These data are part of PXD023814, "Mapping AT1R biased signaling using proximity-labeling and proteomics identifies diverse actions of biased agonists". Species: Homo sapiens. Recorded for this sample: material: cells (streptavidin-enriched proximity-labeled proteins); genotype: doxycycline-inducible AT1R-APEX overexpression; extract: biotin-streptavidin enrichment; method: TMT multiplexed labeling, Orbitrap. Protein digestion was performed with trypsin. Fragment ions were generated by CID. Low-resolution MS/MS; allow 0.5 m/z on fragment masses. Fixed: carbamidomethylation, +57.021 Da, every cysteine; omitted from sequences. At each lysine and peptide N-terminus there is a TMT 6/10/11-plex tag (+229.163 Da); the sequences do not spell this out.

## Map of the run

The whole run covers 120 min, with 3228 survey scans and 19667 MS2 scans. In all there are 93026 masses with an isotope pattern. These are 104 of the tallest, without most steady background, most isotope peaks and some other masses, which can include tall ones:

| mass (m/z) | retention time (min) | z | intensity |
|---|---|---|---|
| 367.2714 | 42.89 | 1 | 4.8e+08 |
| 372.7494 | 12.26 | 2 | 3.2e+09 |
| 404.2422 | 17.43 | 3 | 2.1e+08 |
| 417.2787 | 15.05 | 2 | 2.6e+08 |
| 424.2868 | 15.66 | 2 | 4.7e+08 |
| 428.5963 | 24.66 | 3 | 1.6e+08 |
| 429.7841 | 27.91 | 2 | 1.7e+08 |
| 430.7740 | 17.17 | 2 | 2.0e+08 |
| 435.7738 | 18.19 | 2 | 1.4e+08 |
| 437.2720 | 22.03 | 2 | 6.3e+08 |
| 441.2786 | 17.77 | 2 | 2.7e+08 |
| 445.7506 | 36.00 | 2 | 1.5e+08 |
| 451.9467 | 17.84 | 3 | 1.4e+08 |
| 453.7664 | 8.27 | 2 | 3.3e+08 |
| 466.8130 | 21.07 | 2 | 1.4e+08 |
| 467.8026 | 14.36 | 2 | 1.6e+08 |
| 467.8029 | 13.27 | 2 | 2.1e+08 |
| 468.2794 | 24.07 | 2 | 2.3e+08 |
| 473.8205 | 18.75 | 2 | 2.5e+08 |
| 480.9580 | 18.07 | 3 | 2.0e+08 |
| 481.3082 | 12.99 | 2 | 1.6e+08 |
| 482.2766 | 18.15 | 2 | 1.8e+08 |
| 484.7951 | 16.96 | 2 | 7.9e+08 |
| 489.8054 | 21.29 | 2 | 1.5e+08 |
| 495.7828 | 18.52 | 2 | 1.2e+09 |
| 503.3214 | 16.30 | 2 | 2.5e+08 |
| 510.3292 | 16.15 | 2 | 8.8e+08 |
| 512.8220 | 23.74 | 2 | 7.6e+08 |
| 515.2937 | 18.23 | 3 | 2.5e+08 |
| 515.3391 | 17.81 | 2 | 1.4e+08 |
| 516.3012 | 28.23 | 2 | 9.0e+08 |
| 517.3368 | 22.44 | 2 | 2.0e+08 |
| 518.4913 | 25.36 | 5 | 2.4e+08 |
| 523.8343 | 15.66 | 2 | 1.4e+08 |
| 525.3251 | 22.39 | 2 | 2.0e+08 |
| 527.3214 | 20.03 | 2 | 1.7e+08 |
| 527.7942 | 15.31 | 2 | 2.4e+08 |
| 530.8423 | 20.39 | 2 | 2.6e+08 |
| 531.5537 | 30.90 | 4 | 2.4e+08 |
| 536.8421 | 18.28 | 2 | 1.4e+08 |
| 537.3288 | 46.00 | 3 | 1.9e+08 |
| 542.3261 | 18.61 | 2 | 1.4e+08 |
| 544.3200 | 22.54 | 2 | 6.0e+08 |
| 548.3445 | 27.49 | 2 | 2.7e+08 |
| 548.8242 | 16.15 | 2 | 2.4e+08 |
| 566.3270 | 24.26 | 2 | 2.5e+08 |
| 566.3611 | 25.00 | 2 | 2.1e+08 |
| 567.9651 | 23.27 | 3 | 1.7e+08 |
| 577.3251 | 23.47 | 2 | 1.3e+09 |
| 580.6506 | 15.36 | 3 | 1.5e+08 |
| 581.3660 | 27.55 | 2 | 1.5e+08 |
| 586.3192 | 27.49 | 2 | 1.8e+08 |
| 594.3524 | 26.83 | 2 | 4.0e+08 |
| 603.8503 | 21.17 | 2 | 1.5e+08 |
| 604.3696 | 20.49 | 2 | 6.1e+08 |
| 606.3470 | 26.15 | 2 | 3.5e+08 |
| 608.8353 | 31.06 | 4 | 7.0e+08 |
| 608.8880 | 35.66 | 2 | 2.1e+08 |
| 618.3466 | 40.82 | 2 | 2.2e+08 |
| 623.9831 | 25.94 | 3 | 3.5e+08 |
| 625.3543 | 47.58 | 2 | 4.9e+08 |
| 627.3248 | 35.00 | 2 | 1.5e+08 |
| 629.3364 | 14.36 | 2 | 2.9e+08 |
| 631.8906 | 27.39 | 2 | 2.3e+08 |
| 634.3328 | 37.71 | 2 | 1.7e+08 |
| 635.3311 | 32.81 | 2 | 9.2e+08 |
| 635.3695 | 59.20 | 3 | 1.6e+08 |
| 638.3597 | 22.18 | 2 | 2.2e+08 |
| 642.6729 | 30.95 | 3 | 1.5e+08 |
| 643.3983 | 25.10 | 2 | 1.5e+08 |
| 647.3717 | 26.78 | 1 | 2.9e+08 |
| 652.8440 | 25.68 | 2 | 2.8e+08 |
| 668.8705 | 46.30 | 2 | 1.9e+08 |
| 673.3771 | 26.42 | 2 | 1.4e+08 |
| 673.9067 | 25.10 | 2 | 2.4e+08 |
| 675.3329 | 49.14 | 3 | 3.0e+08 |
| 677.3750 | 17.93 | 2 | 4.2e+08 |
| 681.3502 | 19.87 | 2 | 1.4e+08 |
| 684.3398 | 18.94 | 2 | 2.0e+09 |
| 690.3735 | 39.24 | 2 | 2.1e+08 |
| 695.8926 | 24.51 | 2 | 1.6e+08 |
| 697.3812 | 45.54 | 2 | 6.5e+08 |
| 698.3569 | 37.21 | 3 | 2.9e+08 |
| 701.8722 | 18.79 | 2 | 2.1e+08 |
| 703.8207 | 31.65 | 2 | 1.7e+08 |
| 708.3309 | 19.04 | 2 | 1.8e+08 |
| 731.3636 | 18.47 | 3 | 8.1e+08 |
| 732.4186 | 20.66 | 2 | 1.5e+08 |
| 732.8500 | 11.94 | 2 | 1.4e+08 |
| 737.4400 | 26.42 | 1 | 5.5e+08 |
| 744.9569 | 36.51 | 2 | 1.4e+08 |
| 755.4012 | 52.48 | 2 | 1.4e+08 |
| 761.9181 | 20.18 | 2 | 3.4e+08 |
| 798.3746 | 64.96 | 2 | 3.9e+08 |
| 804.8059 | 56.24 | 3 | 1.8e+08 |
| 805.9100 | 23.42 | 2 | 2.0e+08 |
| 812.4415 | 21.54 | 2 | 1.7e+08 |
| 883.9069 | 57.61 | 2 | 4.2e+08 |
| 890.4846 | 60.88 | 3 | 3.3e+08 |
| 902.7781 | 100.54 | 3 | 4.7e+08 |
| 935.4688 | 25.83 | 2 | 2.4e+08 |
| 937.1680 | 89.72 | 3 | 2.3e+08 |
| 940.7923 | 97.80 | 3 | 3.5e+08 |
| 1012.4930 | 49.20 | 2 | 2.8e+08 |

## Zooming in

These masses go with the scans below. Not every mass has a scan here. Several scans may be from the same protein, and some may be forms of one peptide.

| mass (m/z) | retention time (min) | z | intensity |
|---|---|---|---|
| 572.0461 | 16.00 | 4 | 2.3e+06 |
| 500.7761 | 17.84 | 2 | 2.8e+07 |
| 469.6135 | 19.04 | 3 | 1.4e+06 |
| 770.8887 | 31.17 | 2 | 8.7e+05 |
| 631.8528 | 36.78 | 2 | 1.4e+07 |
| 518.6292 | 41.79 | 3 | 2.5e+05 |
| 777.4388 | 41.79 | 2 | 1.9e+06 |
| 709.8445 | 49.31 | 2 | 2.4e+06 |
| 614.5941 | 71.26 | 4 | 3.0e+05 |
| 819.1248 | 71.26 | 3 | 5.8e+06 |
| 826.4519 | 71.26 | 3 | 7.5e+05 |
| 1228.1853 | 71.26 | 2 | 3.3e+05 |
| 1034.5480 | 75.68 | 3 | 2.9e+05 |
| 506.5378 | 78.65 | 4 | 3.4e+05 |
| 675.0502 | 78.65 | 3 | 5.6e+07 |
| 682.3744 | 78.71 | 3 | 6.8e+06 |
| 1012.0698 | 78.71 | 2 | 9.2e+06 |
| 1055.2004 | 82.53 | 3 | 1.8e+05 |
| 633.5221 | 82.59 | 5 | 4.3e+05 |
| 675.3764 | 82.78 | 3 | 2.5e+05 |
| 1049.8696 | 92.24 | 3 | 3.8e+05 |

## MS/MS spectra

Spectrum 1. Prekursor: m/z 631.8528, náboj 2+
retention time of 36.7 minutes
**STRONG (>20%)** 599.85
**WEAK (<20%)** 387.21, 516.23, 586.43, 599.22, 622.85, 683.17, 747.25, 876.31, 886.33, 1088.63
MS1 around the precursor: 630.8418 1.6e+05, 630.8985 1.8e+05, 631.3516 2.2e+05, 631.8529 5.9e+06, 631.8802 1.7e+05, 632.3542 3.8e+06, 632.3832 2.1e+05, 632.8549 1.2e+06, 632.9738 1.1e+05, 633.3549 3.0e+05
Peptide: M[+15.9949]GLAEELVR [0.95]
Matched peaks:
* 387.21 = y(3)
* 516.23 = y(4)
* 622.85 = p-H2O^2+
* 747.25 = b(5)
* 876.31 = b(6)

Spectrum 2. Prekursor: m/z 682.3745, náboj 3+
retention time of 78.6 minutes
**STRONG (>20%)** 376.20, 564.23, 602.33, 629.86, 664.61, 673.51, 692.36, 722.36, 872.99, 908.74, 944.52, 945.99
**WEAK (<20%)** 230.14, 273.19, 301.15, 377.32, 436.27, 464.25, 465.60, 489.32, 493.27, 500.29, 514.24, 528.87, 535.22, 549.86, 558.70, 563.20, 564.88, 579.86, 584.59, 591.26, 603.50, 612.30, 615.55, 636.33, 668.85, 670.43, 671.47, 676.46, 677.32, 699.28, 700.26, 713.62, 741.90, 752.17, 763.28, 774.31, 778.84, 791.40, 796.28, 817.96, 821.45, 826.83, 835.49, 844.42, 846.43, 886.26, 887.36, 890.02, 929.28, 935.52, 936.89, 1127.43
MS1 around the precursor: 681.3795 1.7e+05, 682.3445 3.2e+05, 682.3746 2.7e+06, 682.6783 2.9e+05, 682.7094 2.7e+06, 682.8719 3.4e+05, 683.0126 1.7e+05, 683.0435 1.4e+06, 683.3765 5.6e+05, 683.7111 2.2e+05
Peptide: none found

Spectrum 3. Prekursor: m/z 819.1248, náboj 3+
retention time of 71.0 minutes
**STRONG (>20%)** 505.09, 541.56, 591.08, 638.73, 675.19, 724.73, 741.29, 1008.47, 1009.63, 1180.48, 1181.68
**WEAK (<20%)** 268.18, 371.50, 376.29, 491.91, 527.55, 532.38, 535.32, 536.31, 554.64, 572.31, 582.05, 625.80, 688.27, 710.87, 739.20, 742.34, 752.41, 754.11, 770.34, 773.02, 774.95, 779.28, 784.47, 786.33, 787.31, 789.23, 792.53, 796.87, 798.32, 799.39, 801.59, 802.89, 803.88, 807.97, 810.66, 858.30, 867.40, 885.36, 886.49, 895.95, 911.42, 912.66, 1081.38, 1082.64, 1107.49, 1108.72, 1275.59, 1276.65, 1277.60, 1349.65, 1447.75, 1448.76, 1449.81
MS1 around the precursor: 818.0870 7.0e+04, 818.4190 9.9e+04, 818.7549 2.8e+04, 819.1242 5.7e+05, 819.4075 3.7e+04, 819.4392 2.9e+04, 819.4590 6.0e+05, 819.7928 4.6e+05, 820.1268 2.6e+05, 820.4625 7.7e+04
Peptide: ASPSPTDPVVPAVPIGPPPAGFR [0.99]
Matched peaks:
* 491.91 = b(8)^2+
* 505.09 = y(10)^2+
* 554.64 = y(11)^2+
* 572.31 = b(4)
* 638.73 = y(13)^2+
* 675.19 = b(12)^2+
* 688.27 = y(14)^2+
* 724.73 = b(13)^2+
* 741.29 = y(7)
* 752.41 = b(6)-H2O
* 770.34 = b(6)
* 773.02 = b(14)^2+
* 786.33 = y(16)^2+
* 798.32 = y(8)
* 799.39 = y(8) iso1
* 867.40 = b(7)-H2O
* 885.36 = b(7)
* 886.49 = b(7) iso1
* 911.42 = y(9)
* 1008.47 = y(10)
* 1081.38 = b(9)
* 1107.49 = y(11)
* 1180.48 = b(10)
* 1275.59 = y(13)
* 1277.60 = b(11)
* 1447.75 = b(13)

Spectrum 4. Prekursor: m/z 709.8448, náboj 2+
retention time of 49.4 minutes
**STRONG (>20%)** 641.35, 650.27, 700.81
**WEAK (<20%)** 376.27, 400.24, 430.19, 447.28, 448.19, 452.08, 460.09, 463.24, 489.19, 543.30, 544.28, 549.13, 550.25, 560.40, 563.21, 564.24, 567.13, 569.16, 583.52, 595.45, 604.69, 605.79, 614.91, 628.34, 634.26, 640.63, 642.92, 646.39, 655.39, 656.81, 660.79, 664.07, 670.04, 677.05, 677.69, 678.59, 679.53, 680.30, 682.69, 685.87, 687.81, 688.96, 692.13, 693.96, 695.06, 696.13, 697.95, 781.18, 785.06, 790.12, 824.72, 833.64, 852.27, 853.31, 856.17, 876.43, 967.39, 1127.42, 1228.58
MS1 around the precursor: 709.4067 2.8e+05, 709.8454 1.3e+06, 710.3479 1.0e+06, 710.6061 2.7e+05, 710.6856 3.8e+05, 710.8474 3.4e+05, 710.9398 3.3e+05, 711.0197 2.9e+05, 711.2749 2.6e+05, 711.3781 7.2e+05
Peptide: GLYAAFDCTAT [0.99]
Matched peaks:
* 549.13 = y(5)-H2O
* 563.21 = b(3)
* 567.13 = y(5)
* 634.26 = b(4)
* 700.81 = p-H2O^2+
* 785.06 = y(7)
* 852.27 = b(6)
* 853.31 = b(6) iso1
* 856.17 = y(8)
* 967.39 = b(7)
* 1127.42 = b(8)
* 1228.58 = b(9)

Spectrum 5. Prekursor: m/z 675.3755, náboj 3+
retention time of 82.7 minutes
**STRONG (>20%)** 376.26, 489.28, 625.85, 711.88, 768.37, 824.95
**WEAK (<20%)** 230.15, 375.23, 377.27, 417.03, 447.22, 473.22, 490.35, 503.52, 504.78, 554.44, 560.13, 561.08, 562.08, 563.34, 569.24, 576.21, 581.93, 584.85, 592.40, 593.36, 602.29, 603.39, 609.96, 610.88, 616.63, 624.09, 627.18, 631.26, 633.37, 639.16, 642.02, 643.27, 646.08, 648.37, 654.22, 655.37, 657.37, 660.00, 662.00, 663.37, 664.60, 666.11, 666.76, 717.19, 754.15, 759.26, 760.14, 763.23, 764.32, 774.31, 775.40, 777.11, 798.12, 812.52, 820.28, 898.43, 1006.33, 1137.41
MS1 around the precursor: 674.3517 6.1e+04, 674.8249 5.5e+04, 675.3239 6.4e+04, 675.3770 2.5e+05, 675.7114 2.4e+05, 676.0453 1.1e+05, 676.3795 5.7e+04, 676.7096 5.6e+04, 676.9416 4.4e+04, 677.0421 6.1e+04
Peptide: AYVEAN[+0.9840]QMLGDLIK [0.70]; AYVEANQ[+0.9840]MLGDLIK [0.25]
Matched peaks under the best match:
* 376.26 = y(1)
* 377.27 = y(1) iso1
* 489.28 = y(2)
* 490.35 = y(2) iso1
* 563.34 = b(3)
* 569.24 = b(8)^2+
* 602.29 = y(3)
* 625.85 = b(9)^2+
* 631.26 = y(9)^2+
* 654.22 = b(10)^2+
* 666.76 = y(10)^2+
* 711.88 = b(11)^2+
* 763.23 = b(5)
* 768.37 = b(12)^2+
* 774.31 = y(5)
* 775.40 = y(5) iso1
* 824.95 = b(13)^2+
* 1006.33 = b(7)
* 1137.41 = b(8)

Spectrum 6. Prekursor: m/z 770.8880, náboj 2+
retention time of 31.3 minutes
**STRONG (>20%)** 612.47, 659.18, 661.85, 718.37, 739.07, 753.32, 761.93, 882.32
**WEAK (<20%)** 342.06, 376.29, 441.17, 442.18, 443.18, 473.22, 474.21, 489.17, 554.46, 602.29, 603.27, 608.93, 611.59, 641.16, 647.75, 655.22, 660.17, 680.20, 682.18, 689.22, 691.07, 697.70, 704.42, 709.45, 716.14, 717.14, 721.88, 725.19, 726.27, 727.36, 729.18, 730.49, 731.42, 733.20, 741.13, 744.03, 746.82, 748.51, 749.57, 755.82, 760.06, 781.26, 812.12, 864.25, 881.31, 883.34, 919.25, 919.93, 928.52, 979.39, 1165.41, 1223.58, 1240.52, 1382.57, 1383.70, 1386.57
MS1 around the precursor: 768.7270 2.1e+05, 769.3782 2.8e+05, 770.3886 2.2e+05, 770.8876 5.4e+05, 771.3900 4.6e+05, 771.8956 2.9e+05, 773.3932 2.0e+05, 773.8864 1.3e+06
Peptide: HGEEVTPEDVLS [0.99]
Matched peaks:
* 554.46 = b(8)^2+
* 612.47 = b(9)^2+
* 641.16 = y(6)-H2O
* 659.18 = y(6)
* 660.17 = y(6) iso1
* 661.85 = b(10)^2+
* 682.18 = b(4)
* 718.37 = b(11)^2+
* 753.32 = a(5)
* 761.93 = p-H2O^2+
* 781.26 = b(5)
* 864.25 = b(6)-H2O
* 882.32 = b(6)
* 883.34 = b(6) iso1
* 979.39 = b(7)
* 1223.58 = b(9)

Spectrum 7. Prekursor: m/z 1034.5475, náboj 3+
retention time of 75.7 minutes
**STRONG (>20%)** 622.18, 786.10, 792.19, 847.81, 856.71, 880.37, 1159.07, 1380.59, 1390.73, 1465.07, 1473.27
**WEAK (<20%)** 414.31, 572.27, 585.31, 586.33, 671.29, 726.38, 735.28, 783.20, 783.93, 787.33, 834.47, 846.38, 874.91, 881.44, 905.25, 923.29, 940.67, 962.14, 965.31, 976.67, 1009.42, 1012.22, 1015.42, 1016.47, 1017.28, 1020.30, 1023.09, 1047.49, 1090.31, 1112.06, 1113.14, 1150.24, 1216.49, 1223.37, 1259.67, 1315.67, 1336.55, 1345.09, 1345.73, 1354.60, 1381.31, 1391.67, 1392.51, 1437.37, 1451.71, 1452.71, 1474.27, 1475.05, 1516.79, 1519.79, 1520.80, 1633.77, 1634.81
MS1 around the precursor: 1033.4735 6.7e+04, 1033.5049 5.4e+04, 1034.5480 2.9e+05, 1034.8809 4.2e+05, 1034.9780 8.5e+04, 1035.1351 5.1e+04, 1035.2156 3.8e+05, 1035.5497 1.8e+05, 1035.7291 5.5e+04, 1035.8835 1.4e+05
Peptide: LAGTVDTQFIDENPELFQLRPAQNR [0.99]
Matched peaks:
* 414.31 = b(2)
* 572.27 = b(4)
* 585.31 = y(5)
* 586.33 = y(5) iso1
* 671.29 = b(5)
* 786.10 = b(6)
* 792.19 = y(13)^2+
* 856.71 = y(14)^2+
* 1015.42 = b(8)
* 1016.47 = b(8) iso1
* 1159.07 = y(19)^2+
* 1345.09 = y(23)^2+
* 1354.60 = y(11)-NH3
* 1380.59 = y(24)^2+
* 1390.73 = b(11)
* 1391.67 = b(11) iso1
* 1451.71 = y(12)-NH3
* 1452.71 = y(12)-NH3 iso1
* 1519.79 = b(12)
* 1633.77 = b(13)
* 1634.81 = b(13) iso1

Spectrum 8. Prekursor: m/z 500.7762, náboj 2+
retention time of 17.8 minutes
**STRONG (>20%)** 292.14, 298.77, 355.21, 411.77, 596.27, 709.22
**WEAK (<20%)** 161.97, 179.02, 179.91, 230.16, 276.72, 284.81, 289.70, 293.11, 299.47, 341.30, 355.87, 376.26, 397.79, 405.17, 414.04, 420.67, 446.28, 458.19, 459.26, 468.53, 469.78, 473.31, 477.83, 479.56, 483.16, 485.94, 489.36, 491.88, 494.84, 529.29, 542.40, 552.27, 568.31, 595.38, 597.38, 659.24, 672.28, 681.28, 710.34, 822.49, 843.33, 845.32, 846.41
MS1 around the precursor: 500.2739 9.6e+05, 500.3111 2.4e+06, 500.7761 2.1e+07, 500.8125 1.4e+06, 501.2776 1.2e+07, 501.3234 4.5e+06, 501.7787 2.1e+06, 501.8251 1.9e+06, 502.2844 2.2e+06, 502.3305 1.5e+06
Peptide: AGTHILC [0.95]
Matched peaks:
* 161.97 = y(1)-NH3
* 179.02 = y(1)
* 292.14 = y(2)
* 298.77 = b(4)^2+
* 355.21 = b(5)^2+
* 405.17 = y(3)
* 411.77 = b(6)^2+
* 459.26 = b(3)
* 491.88 = p-H2O^2+
* 596.27 = b(4)
* 597.38 = b(4) iso1
* 822.49 = b(6)

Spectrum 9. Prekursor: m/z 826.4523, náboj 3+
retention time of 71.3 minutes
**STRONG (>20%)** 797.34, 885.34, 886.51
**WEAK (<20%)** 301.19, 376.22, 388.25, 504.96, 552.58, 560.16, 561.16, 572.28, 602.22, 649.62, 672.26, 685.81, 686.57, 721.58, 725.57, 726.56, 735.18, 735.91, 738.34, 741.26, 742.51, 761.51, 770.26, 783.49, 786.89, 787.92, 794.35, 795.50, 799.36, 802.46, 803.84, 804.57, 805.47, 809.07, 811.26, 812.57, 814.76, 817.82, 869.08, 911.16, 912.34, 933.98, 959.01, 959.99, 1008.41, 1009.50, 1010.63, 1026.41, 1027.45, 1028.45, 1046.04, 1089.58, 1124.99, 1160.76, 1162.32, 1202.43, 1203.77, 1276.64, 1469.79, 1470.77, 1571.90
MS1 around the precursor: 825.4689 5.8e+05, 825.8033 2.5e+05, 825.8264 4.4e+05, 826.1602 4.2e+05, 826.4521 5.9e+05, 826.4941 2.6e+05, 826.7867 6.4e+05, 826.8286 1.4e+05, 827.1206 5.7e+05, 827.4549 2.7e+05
Peptide: unknown

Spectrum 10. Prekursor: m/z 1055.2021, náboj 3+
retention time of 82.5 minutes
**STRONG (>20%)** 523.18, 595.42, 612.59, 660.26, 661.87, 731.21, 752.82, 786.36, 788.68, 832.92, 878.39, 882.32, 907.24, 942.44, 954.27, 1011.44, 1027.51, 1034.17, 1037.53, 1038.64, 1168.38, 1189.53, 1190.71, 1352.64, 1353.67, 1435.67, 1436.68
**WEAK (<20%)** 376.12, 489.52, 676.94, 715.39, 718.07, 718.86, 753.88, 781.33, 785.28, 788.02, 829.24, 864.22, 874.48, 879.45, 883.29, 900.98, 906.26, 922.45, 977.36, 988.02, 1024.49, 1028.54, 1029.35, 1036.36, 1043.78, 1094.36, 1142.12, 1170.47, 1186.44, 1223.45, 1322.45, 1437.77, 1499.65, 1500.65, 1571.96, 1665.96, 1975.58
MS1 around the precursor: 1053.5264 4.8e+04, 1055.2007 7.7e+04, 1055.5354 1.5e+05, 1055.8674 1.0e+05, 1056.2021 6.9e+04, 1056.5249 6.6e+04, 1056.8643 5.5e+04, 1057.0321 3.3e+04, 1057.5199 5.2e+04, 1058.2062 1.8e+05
Relative to scan 6, this peptide measures about 1622.82 Da heavier. Recurring here: that scan's b(5), b(6), b(9), b(9)^2+ and b(10)^2+.
Peptide: HGEEVTPEDVLSAAM[+15.9949]YPDVFAHFK [0.99]
Matched peaks:
* 376.12 = y(1)
* 523.18 = y(2)
* 595.42 = y(8)^2+
* 612.59 = b(9)^2+
* 660.26 = y(3)
* 661.87 = b(10)^2+
* 676.94 = y(9)^2+
* 731.21 = y(4)
* 752.82 = b(12)-H2O^2+
* 781.33 = b(5)
* 786.36 = y(11)^2+
* 832.92 = b(14)^2+
* 878.39 = y(5)
* 879.45 = y(5) iso1
* 882.32 = b(6)
* 883.29 = b(6) iso1
* 906.26 = b(15)^2+
* 977.36 = y(6)
* 988.02 = b(16)^2+
* 1027.51 = b(17)-H2O^2+
* 1036.36 = b(17)^2+
* 1094.36 = b(18)^2+
* 1189.53 = y(8)
* 1223.45 = b(9)
* 1322.45 = b(10)
* 1352.64 = y(9)
* 1435.67 = b(11)
* 1436.68 = b(11) iso1
* 1499.65 = y(10)

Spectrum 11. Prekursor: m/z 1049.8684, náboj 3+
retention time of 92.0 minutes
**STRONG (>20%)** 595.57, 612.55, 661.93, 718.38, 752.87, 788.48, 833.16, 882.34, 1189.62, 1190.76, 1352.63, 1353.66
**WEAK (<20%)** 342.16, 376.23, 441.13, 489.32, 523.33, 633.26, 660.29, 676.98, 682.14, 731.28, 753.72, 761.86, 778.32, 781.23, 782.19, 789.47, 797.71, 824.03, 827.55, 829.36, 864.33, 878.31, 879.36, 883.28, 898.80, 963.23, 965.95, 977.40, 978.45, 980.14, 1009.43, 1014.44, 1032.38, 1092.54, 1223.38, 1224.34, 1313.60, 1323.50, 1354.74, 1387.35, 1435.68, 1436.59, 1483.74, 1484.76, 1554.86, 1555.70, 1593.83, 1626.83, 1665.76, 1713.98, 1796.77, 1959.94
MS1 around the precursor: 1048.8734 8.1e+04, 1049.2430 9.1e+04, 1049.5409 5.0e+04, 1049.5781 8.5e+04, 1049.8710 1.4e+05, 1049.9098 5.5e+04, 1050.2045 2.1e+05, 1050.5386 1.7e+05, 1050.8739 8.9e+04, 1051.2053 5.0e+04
Compared with scan 10, the neutral mass is about 16.00 Da lighter. Shared peaks include scan 10's y(3), y(4), y(5), y(6), y(8), y(8)^2+, y(9) and y(9)^2+. Moved by the same mass, divided by the ion's charge: scan 10's b(16)^2+ to 980.14, y(10) to 1483.74.
Peptide: HGEEVTPEDVLSAAMYPDVFAHFK [0.99]
Matched peaks:
* 376.23 = y(1)
* 489.32 = y(6)^2+
* 523.33 = y(2)
* 595.57 = y(8)^2+
* 612.55 = b(9)^2+
* 660.29 = y(3)
* 661.93 = b(10)^2+
* 676.98 = y(9)^2+
* 682.14 = b(4)
* 718.38 = b(11)^2+
* 731.28 = y(4)
* 752.87 = b(12)-H2O^2+
* 761.86 = b(12)^2+
* 781.23 = b(5)
* 782.19 = b(5) iso1
* 788.48 = b(13)-H2O^2+
* 797.71 = b(13)^2+
* 824.03 = b(14)-H2O^2+
* 833.16 = b(14)^2+
* 864.33 = b(6)-H2O
* 878.31 = y(5)
* 879.36 = y(5) iso1
* 882.34 = b(6)
* 883.28 = b(6) iso1
* 898.80 = b(15)^2+
* 963.23 = y(15)^2+
* 977.40 = y(6)
* 980.14 = b(16)^2+
* 1092.54 = y(7)
* 1189.62 = y(8)
* 1190.76 = y(8) iso1
* 1223.38 = b(9)
* 1352.63 = y(9)
* 1353.66 = y(22)-H2O^2+
* 1435.68 = b(11)
* 1436.59 = b(11) iso1
* 1483.74 = y(10)
* 1484.76 = y(10) iso1
* 1554.86 = y(11)
* 1555.70 = y(11) iso1
* 1593.83 = b(13)

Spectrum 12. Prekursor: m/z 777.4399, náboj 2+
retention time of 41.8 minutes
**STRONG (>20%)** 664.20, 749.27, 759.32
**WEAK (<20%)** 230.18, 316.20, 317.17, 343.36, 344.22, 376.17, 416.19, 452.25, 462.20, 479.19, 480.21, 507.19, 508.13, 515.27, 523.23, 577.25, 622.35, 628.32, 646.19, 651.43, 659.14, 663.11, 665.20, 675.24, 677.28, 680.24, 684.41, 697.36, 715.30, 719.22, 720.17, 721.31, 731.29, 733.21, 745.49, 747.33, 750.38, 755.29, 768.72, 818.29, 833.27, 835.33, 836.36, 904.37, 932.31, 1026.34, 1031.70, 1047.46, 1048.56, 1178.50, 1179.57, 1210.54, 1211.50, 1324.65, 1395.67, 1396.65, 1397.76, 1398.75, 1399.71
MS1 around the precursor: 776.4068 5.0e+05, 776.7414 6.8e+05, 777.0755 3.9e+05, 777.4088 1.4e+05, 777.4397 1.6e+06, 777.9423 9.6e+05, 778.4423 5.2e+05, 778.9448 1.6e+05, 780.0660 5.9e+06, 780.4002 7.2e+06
Peptide: NYPDNVVFK [0.99]
Matched peaks:
* 344.22 = b(1)
* 376.17 = y(1)
* 479.19 = a(2)
* 507.19 = b(2)
* 508.13 = b(2) iso1
* 515.27 = y(7)-H2O^2+
* 523.23 = y(2)
* 622.35 = y(3)
* 719.22 = b(4)
* 720.17 = b(4) iso1
* 833.27 = b(5)
* 835.33 = y(5)
* 836.36 = y(5) iso1
* 932.31 = b(6)
* 1047.46 = y(7)
* 1048.56 = y(7) iso1
* 1178.50 = b(8)
* 1179.57 = b(8) iso1
* 1210.54 = y(8)
* 1211.50 = y(8) iso1

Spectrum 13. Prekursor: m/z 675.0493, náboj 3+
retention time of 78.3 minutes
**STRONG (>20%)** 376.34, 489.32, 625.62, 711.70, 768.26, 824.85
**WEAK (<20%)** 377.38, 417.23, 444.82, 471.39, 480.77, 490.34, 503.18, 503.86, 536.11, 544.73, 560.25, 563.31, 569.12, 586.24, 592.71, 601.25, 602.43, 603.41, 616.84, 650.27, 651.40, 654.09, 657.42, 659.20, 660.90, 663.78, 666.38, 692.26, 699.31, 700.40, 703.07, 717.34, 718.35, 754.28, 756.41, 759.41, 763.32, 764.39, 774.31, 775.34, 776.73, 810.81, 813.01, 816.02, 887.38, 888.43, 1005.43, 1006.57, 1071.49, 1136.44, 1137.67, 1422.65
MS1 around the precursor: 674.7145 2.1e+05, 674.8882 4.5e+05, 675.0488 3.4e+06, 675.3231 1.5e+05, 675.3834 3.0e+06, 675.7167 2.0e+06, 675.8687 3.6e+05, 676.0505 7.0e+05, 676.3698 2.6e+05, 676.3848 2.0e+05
Peptide: AYVEANQMLGDLIK [0.99]
Matched peaks:
* 376.34 = y(1)
* 377.38 = y(1) iso1
* 489.32 = y(2)
* 490.34 = y(2) iso1
* 503.18 = b(7)^2+
* 563.31 = b(3)
* 569.12 = b(8)^2+
* 625.62 = b(9)^2+
* 654.09 = b(10)^2+
* 657.42 = y(10)-H2O^2+
* 711.70 = b(11)^2+
* 717.34 = y(4)
* 718.35 = y(4) iso1
* 768.26 = b(12)^2+
* 774.31 = y(5)
* 824.85 = b(13)^2+

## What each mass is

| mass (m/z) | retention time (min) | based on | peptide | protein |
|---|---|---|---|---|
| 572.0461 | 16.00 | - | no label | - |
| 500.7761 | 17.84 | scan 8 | AGTHILC | PC |
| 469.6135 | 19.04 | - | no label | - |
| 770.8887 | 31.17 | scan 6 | HGEEVTPEDVLS | PC |
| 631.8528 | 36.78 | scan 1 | M[+15.9949]GLAEELVR | PC |
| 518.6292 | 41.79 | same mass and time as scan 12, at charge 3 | NYPDNVVFK | PC |
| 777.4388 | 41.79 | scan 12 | NYPDNVVFK | PC |
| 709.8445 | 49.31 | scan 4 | GLYAAFDCTAT | PC |
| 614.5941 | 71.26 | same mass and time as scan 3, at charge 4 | ASPSPTDPVVPAVPIGPPPAGFR | PC |
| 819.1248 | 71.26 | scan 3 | ASPSPTDPVVPAVPIGPPPAGFR | PC |
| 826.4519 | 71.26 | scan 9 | no label | - |
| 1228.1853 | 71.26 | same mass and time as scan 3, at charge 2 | ASPSPTDPVVPAVPIGPPPAGFR | PC |
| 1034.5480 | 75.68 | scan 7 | LAGTVDTQFIDENPELFQLRPAQNR | PC |
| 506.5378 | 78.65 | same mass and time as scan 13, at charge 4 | AYVEANQMLGDLIK | PC |
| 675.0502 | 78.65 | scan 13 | AYVEANQMLGDLIK | PC |
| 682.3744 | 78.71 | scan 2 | no label | - |
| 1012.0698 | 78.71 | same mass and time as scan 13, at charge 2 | AYVEANQMLGDLIK | PC |
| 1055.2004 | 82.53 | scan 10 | HGEEVTPEDVLSAAM[+15.9949]YPDVFAHFK | PC |
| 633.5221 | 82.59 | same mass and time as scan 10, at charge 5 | HGEEVTPEDVLSAAM[+15.9949]YPDVFAHFK | PC |
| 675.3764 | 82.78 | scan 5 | AYVEAN[+0.9840]QMLGDLIK (site uncertain) | PC |
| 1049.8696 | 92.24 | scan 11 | HGEEVTPEDVLSAAMYPDVFAHFK | PC |

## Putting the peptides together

- Scans 1, 3, 4, 5, 6, 7, 8, 10, 11, 12 and 13: 9 peptides of Pyruvate carboxylase, mitochondrial (PC, P11498). These scans cover residues 472-496, 520-542, 653-661, 724-739, 843-853, 893-906 and 998-1021 of its 1178 residues.